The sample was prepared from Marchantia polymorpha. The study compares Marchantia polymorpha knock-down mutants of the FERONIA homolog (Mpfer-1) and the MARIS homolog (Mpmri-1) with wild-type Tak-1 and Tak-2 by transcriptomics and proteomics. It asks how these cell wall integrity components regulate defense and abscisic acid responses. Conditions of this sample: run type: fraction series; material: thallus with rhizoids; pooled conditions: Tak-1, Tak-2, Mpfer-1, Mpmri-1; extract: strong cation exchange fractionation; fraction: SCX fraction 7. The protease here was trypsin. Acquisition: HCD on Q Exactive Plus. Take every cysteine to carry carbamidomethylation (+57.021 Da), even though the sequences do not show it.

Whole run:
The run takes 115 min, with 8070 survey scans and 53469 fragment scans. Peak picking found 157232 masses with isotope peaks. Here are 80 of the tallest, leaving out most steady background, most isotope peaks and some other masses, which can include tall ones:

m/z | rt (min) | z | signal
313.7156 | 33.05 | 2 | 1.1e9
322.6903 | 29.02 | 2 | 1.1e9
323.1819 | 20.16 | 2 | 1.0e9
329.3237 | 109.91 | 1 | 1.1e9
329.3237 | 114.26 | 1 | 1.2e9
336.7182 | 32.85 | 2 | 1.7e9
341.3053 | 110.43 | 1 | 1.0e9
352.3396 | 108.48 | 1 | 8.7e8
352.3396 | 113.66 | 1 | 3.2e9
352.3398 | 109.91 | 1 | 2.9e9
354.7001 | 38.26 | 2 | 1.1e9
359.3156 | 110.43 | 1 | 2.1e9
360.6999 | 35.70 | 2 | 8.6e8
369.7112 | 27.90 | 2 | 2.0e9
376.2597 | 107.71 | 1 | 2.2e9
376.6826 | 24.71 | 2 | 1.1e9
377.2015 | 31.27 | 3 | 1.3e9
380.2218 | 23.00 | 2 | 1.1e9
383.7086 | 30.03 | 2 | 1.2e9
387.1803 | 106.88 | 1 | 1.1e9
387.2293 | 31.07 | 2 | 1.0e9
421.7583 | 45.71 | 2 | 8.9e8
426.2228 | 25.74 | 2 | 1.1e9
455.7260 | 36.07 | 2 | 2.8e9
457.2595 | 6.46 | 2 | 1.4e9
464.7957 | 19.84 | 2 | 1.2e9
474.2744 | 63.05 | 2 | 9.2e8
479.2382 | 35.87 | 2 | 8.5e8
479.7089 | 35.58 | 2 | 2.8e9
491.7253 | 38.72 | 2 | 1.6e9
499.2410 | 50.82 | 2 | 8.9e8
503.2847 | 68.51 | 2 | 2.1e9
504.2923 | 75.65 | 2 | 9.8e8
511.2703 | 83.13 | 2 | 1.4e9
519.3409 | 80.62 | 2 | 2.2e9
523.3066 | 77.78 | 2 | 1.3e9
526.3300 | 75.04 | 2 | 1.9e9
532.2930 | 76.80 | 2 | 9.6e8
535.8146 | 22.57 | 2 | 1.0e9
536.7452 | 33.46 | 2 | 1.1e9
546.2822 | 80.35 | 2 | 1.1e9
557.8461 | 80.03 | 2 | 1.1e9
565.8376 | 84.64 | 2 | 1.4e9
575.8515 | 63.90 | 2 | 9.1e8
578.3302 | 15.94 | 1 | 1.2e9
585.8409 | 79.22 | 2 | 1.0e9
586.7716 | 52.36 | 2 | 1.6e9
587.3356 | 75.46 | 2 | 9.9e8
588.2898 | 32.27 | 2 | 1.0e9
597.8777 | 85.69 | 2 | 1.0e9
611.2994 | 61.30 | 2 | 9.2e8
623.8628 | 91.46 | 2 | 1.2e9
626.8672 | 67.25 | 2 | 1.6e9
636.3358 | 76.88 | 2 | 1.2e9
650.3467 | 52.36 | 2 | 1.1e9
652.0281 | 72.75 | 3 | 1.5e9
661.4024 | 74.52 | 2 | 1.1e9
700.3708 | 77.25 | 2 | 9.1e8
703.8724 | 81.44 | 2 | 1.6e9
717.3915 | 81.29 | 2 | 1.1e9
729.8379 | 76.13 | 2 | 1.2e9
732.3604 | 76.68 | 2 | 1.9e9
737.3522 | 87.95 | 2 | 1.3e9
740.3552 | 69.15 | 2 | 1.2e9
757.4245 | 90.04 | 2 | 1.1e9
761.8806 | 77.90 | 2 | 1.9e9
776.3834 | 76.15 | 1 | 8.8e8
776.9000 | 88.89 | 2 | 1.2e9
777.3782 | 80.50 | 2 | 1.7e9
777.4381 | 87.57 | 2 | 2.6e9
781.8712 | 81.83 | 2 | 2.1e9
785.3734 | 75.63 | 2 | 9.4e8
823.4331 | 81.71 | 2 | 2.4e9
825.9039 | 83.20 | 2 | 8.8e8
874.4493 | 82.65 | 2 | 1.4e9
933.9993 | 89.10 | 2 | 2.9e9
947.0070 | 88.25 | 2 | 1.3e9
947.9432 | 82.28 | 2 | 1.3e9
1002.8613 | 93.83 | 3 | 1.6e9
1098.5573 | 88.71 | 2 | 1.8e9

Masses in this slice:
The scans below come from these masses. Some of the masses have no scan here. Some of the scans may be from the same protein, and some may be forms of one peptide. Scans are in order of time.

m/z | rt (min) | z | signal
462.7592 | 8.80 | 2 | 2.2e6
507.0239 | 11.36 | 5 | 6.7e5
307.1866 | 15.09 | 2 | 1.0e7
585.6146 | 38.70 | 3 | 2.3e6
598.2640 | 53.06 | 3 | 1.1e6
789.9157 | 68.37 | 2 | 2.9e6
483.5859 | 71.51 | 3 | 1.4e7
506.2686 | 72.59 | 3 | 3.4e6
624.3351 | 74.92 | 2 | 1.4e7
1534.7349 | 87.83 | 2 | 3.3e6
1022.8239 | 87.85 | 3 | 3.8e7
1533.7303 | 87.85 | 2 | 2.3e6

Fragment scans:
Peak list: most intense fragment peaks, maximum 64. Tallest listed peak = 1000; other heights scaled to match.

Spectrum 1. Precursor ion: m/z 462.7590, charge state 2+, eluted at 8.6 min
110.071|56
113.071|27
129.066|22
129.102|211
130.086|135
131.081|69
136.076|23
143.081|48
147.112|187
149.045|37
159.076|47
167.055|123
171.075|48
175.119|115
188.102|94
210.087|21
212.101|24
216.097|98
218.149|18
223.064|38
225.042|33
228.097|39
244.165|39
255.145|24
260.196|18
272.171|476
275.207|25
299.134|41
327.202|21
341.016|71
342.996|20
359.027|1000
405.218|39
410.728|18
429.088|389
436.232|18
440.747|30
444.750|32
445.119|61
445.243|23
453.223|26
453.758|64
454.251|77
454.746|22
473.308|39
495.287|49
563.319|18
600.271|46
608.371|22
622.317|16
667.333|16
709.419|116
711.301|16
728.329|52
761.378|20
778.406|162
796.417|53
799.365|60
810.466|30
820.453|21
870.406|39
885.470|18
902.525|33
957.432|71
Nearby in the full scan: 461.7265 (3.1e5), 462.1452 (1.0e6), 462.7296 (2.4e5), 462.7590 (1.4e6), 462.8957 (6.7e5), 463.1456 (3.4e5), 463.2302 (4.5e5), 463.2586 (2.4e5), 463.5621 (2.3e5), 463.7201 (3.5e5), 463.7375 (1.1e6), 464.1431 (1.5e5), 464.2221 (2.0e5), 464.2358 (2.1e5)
Candidate: unknown

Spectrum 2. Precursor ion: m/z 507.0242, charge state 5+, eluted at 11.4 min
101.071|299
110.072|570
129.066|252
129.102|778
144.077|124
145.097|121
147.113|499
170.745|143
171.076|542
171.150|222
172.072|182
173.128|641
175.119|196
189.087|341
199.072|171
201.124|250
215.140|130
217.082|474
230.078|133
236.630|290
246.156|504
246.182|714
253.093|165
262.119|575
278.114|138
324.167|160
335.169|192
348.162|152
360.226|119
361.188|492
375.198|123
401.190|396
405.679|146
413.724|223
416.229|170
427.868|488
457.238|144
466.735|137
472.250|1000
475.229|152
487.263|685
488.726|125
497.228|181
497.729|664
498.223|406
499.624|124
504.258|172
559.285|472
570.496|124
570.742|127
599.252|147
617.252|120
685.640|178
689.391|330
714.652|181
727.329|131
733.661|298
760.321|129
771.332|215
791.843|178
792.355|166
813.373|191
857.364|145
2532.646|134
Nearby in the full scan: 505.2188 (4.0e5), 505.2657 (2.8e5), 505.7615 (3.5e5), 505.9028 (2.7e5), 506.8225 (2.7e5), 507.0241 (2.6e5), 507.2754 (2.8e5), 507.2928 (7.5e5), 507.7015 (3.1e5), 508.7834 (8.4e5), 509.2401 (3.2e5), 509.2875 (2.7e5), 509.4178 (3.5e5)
Candidate: TDNGSDTQKEGDDRGEHQSPEAR at M+2 [98%]
Protein: Rieske domain-containing protein (AXG93_3105s1210, A0A176WK24)
What each peak is: 101.071 -> imm. Q, 110.072 -> imm. H, 175.119 -> y1, 189.087 -> a2, 199.072 -> b2-H2O, 217.082 -> b2, 236.630 -> y4++, 246.156 -> y2, 335.169 -> y6-H2O++, 375.198 -> y3, 427.868 -> y11+++, 472.250 -> y4, 497.228 -> y9-NH3++, 497.729 -> y9-NH3++ 13C, 559.285 -> y5, 685.640 -> y18+++, 714.652 -> y19+++, 727.329 -> y13++, 733.661 -> y20+++, 760.321 -> b14++, 791.843 -> y14++

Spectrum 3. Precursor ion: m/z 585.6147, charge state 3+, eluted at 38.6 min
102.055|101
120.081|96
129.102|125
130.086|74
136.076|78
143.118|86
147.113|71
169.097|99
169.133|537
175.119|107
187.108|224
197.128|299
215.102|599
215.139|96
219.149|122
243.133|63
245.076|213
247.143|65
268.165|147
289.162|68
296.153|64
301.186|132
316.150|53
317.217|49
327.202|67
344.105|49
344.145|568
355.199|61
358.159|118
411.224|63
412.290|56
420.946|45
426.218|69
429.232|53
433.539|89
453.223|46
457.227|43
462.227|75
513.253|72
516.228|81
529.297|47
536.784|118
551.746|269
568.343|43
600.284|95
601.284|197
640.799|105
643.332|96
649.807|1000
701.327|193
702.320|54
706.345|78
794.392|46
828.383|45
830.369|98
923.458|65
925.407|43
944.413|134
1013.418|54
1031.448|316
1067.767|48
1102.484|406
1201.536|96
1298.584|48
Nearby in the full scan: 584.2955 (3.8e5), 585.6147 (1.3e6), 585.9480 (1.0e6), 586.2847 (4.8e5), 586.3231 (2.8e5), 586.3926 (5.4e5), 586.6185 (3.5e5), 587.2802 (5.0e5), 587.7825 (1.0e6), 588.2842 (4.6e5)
Candidate: VDELPVASNETSSHNR [99%]
Protein: Nudix hydrolase domain-containing protein (AXG93_960s1250, A0A176VFE0)
What each peak is: 102.055 -> imm. E, 169.133 -> internal PV-CO, 175.119 -> y1, 187.108 -> a2, 197.128 -> internal PV, 215.102 -> b2, 215.139 -> internal EL-CO, 243.133 -> internal EL, 245.076 -> internal DE, 268.165 -> internal PVA, 289.162 -> y2, 316.150 -> a3, 344.145 -> b3, 355.199 -> internal PVAS, 358.159 -> internal DEL, 426.218 -> y3, 429.232 -> a4, 457.227 -> b4, 513.253 -> y4, 516.228 -> y9++, 551.746 -> y10++, 600.284 -> y5, 601.284 -> y11++, 640.799 -> y12-H2O++, 649.807 -> y12++, 701.327 -> y6, 706.345 -> y13++, 828.383 -> y15++, 830.369 -> y7, 944.413 -> y8, 1031.448 -> y9, 1102.484 -> y10

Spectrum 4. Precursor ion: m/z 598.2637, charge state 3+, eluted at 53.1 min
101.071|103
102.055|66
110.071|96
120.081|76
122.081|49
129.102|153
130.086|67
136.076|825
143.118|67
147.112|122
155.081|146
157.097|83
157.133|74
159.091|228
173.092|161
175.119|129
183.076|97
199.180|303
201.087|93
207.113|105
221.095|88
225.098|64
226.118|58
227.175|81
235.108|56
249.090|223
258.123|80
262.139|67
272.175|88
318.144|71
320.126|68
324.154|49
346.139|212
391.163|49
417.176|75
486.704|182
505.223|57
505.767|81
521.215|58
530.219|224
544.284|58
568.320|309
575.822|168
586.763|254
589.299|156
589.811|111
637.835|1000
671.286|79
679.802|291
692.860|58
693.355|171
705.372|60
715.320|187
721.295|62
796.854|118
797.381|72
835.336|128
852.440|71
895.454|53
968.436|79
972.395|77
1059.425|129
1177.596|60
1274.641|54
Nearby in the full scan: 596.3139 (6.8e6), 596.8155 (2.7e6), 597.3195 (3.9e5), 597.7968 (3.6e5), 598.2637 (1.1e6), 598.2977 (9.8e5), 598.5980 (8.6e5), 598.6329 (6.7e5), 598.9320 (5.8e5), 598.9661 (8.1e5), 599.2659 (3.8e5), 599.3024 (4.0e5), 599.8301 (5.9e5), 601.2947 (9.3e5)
Candidate: EAYAWLSHNTDENDK [99%]
Protein: dolichyl-diphosphooligosaccharide--protein glycotransferase (MARPO_0108s0026, A0A2R6WCU9)
What each peak is: 102.055 -> a1, 110.071 -> imm. H, 129.102 -> y1-H2O, 130.086 -> y1-NH3, 136.076 -> imm. Y, 147.112 -> y1, 159.091 -> imm. W, 173.092 -> a2, 183.076 -> b2-H2O, 201.087 -> b2, 207.113 -> internal AY-CO, 225.098 -> internal SH, 235.108 -> internal AY, 258.123 -> internal AW, 262.139 -> y2, 346.139 -> b3-H2O, 417.176 -> b4-H2O, 486.704 -> y8++, 505.223 -> y4, 521.215 -> y9-H2O++, 530.219 -> y9++, 586.763 -> y10++, 671.286 -> y11-NH3++, 679.802 -> y11++, 715.320 -> y12++, 721.295 -> y6, 796.854 -> y13++, 835.336 -> y7, 972.395 -> y8, 1059.425 -> y9

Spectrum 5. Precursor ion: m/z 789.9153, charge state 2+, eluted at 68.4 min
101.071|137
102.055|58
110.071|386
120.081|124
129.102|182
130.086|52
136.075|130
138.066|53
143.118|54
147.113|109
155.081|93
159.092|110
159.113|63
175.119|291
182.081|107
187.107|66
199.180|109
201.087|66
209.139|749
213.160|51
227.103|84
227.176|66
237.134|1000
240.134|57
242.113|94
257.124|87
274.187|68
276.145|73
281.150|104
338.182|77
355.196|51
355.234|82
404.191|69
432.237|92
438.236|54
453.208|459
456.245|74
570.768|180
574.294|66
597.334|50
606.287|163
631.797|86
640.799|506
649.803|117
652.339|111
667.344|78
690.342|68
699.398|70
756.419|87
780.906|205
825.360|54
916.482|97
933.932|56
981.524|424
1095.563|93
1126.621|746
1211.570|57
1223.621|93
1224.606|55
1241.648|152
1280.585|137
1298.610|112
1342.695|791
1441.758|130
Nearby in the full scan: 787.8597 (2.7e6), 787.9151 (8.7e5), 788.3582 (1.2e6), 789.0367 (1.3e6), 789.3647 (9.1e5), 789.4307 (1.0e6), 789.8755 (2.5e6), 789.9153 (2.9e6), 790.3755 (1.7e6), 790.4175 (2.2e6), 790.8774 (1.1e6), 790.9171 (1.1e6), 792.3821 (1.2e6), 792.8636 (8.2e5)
Candidate: HVTDPITQLAVGGDR [99%]
Protein: BTB domain-containing protein (AXG93_3005s1200, A0A176WM81)
What each peak is: 101.071 -> imm. Q, 110.071 -> imm. H, 175.119 -> y1, 209.139 -> a2, 237.134 -> b2, 338.182 -> b3, 404.191 -> y4, 453.208 -> b4, 574.294 -> y6, 780.906 -> precursor-H2O++, 916.482 -> y9, 1126.621 -> y11, 1241.648 -> y12, 1342.695 -> y13, 1441.758 -> y14

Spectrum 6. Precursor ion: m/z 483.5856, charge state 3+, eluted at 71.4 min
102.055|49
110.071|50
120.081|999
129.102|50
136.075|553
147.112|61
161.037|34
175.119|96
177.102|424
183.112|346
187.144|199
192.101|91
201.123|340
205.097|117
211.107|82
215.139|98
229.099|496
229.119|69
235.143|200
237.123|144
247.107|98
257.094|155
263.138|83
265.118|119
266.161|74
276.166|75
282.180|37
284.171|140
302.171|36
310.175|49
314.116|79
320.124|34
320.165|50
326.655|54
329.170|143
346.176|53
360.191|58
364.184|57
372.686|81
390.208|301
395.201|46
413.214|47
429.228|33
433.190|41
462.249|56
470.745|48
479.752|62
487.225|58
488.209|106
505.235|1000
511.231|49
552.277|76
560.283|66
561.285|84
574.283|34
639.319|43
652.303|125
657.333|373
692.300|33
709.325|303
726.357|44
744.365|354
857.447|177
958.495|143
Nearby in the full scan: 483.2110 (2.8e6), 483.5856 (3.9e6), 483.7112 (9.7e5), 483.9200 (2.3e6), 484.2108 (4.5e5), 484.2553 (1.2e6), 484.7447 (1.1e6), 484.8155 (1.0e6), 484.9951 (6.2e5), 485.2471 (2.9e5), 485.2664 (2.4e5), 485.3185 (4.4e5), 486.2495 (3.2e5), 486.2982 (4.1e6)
Candidate: EVVYTLSPFEHK [99%]
Protein: Cytochrome b-c1 complex subunit 8 (AXG93_4620s2240, A0A176VX65)
What each peak is: 102.055 -> a1, 110.071 -> imm. H, 120.081 -> imm. F, 129.102 -> y1-H2O, 136.075 -> imm. Y, 147.112 -> y1, 187.144 -> internal TL-CO, 201.123 -> a2, 211.107 -> b2-H2O, 215.139 -> internal TL, 229.119 -> b2, 235.143 -> internal VY-CO, 237.123 -> internal YT-CO, 247.107 -> internal YT-H2O, 263.138 -> internal VY, 265.118 -> internal YT, 266.161 -> y2-H2O, 284.171 -> y2, 302.171 -> internal TLS, 310.175 -> b3-H2O, 320.165 -> y5-H2O++, 329.170 -> y5++, 346.176 -> internal VYT-H2O, 364.184 -> internal VYT, 372.686 -> y6++, 395.201 -> y3-H2O, 413.214 -> y3, 429.228 -> y7++, 470.745 -> y8-H2O++, 479.752 -> y8++, 511.231 -> internal PFEH, 552.277 -> y9-H2O++, 560.283 -> y4, 561.285 -> y9++, 574.283 -> b5-H2O, 639.319 -> y5-H2O, 657.333 -> y5, 726.357 -> y6-H2O, 744.365 -> y6, 857.447 -> y7, 958.495 -> y8

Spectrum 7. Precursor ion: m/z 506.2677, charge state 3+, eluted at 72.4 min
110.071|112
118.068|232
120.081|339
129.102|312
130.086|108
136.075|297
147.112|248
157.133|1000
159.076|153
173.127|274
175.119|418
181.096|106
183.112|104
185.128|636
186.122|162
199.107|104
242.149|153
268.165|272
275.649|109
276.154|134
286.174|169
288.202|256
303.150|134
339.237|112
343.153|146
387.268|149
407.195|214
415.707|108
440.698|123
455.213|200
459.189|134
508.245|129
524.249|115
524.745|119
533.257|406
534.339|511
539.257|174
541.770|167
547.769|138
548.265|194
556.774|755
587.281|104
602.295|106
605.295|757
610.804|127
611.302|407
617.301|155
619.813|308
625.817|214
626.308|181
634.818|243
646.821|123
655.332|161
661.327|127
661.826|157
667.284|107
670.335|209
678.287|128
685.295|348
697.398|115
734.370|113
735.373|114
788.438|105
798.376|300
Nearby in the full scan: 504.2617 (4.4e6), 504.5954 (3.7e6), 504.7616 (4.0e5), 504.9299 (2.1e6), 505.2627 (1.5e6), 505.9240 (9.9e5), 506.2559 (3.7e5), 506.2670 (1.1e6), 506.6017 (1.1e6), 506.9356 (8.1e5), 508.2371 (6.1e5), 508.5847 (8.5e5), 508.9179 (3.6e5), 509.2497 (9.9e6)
Candidate: not identified

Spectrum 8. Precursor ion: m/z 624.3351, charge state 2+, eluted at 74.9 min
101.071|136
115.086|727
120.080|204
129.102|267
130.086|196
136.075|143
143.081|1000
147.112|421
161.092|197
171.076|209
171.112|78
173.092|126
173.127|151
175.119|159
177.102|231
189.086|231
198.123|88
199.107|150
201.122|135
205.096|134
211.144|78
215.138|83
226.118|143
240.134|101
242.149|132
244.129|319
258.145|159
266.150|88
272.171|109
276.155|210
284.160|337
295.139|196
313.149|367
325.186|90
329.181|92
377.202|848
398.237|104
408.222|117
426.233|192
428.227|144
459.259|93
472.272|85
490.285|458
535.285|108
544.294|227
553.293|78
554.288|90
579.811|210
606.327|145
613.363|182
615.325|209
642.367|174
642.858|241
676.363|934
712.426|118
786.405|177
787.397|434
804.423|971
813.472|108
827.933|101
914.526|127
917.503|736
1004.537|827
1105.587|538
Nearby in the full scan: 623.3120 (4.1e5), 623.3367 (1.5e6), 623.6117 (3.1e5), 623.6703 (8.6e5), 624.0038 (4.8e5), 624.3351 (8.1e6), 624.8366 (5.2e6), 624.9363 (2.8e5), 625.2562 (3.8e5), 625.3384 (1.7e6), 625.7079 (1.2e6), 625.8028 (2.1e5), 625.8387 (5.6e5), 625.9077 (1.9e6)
Candidate: AATSLQWLTEK [99%]
Protein: BTB domain-containing protein (AXG93_3005s1200, A0A176WM81)
What each peak is: 101.071 -> imm. Q, 115.086 -> a2, 129.102 -> y1-H2O, 130.086 -> y1-NH3, 143.081 -> b2, 147.112 -> y1, 161.092 -> internal TS-CO, 171.076 -> internal TS-H2O, 173.092 -> internal AT, 173.127 -> internal SL-CO, 189.086 -> internal TS, 201.122 -> internal SL, 215.138 -> internal LT, 226.118 -> b3-H2O, 242.149 -> internal LQ, 244.129 -> b3, 258.145 -> y2-H2O, 276.155 -> y2, 313.149 -> b4-H2O, 329.181 -> internal SLQ, 377.202 -> y3, 426.233 -> b5-H2O, 428.227 -> internal LQW, 459.259 -> y7++, 472.272 -> y4-H2O, 490.285 -> y4, 544.294 -> y9-H2O++, 553.293 -> y9++, 554.288 -> b6-H2O, 579.811 -> y10-H2O++, 615.325 -> precursor-H2O++, 676.363 -> y5, 786.405 -> y6-H2O, 787.397 -> y6-NH3, 804.423 -> y6, 917.503 -> y7, 1004.537 -> y8, 1105.587 -> y9

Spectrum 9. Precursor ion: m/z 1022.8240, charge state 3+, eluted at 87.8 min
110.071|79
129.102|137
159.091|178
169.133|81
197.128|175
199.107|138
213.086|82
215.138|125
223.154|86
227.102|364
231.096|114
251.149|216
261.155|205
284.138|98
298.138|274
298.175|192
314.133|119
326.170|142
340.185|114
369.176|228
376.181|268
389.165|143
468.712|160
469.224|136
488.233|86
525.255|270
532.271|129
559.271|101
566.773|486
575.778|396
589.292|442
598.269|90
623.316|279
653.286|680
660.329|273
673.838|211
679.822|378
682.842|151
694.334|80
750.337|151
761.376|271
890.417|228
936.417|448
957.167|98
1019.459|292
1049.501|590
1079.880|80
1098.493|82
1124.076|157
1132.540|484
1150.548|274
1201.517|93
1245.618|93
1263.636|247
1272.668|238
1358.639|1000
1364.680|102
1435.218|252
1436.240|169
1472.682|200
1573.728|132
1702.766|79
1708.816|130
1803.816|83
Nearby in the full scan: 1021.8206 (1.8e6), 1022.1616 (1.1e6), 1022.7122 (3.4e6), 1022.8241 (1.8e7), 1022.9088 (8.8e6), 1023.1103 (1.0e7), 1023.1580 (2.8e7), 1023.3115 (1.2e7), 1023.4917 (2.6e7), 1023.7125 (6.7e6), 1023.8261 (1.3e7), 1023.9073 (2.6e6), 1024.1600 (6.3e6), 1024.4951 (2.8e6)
Candidate: HLDATDPWLTLTETNPELEETAGGVDNK [99%]
Protein: BTB domain-containing protein (AXG93_3005s1200, A0A176WM81)
What each peak is: 110.071 -> imm. H, 129.102 -> y1-H2O, 159.091 -> imm. W, 197.128 -> internal LT-H2O, 199.107 -> internal PE-CO, 213.086 -> internal DP, 215.138 -> internal LT, 223.154 -> a2, 227.102 -> internal PE, 231.096 -> internal TE, 251.149 -> b2, 261.155 -> y2, 284.138 -> internal PW, 314.133 -> internal TDP, 340.185 -> internal PEL, 376.181 -> y3, 468.712 -> b8++, 469.224 -> internal PELE, 525.255 -> b9++, 532.271 -> y5, 566.773 -> y11++, 575.778 -> b10++, 589.292 -> y6, 598.269 -> internal PELEE, 623.316 -> b11-H2O++, 653.286 -> b6, 660.329 -> y7, 673.838 -> b12-H2O++, 679.822 -> y13++, 682.842 -> b12++, 750.337 -> b7, 761.376 -> y8, 890.417 -> y9, 936.417 -> b8, 1019.459 -> y10, 1049.501 -> b9, 1132.540 -> y11, 1150.548 -> b10, 1245.618 -> b11-H2O, 1263.636 -> b11, 1358.639 -> y13, 1364.680 -> b12, 1472.682 -> y14, 1573.728 -> y15, 1702.766 -> y16, 1708.816 -> b15, 1803.816 -> y17

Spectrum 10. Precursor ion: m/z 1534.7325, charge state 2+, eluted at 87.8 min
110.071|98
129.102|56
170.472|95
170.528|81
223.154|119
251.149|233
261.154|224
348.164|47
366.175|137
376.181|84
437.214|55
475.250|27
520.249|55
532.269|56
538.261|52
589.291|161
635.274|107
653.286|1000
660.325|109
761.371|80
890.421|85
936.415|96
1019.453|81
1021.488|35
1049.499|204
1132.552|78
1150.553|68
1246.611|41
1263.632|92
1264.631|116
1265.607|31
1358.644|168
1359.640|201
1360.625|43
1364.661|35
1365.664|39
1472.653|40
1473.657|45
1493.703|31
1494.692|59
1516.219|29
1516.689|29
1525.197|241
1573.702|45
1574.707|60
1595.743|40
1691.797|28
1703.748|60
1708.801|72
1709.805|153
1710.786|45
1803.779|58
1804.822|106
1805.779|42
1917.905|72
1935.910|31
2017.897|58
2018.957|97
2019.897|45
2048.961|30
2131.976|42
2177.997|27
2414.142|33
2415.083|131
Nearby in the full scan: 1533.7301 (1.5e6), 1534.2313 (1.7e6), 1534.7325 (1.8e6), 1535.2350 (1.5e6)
Candidate: HLDATDPWLTLTETN[+0.9840]PELEETAGGVDNK at M+1 [90%]
Protein: BTB domain-containing protein (AXG93_3005s1200, A0A176WM81)
What each peak is: 110.071 -> imm. H, 129.102 -> y1-H2O, 223.154 -> a2, 251.149 -> b2, 261.154 -> y2, 348.164 -> b3-H2O, 366.175 -> b3, 376.181 -> y3, 437.214 -> b4, 475.250 -> y4, 520.249 -> b5-H2O, 532.269 -> y5, 538.261 -> b5, 589.291 -> y6, 635.274 -> b6-H2O, 653.286 -> b6, 660.325 -> y7, 761.371 -> y8, 890.421 -> y9, 936.415 -> b8, 1019.453 -> y10, 1049.499 -> b9, 1132.552 -> y11, 1150.553 -> b10, 1263.632 -> b11, 1264.631 -> b11 13C, 1265.607 -> y23++, 1358.644 -> y13, 1359.640 -> y13 13C, 1364.661 -> b12, 1365.664 -> b12 13C, 1473.657 -> y14, 1493.703 -> b13, 1525.197 -> precursor-H2O++, 1574.707 -> y15, 1691.797 -> b15-H2O, 1703.748 -> y16, 1709.805 -> b15, 1804.822 -> y17, 1917.905 -> y18, 1935.910 -> b17, 2018.957 -> y19, 2048.961 -> b18, 2131.976 -> y20, 2177.997 -> b19

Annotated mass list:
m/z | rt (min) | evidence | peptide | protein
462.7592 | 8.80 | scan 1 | unlabelled | -
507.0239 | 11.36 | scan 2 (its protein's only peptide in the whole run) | TDNGSDTQKEGDDRGEHQSPEAR at M+2 | Rieske domain-containing protein (A0A176WK24) (rests on one peptide)
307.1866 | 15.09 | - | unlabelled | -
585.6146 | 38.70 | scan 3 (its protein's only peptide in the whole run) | VDELPVASNETSSHNR | Nudix hydrolase domain-containing protein (A0A176VFE0) (rests on one peptide)
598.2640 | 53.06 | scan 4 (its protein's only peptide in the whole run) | EAYAWLSHNTDENDK | dolichyl-diphosphooligosaccharide--protein glycotransferase (A0A2R6WCU9) (rests on one peptide)
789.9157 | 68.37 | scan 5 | HVTDPITQLAVGGDR | BTB domain-containing protein (A0A176WM81)
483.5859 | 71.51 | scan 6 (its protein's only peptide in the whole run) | EVVYTLSPFEHK | Cytochrome b-c1 complex subunit 8 (A0A176VX65) (rests on one peptide)
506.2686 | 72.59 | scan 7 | unlabelled | -
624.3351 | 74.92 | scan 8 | AATSLQWLTEK | BTB domain-containing protein (A0A176WM81)
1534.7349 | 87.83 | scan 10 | HLDATDPWLTLTETN[+0.9840]PELEETAGGVDNK at M+1 | BTB domain-containing protein (A0A176WM81)
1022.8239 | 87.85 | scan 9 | HLDATDPWLTLTETNPELEETAGGVDNK | BTB domain-containing protein (A0A176WM81)
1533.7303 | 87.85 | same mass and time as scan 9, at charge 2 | HLDATDPWLTLTETNPELEETAGGVDNK | BTB domain-containing protein (A0A176WM81)

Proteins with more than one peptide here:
- Scans 5, 8, 9 and 10: 3 peptides of BTB domain-containing protein (AXG93_3005s1200, A0A176WM81). These scans cover residues 279-289, 367-394 and 445-459 of its 497 residues.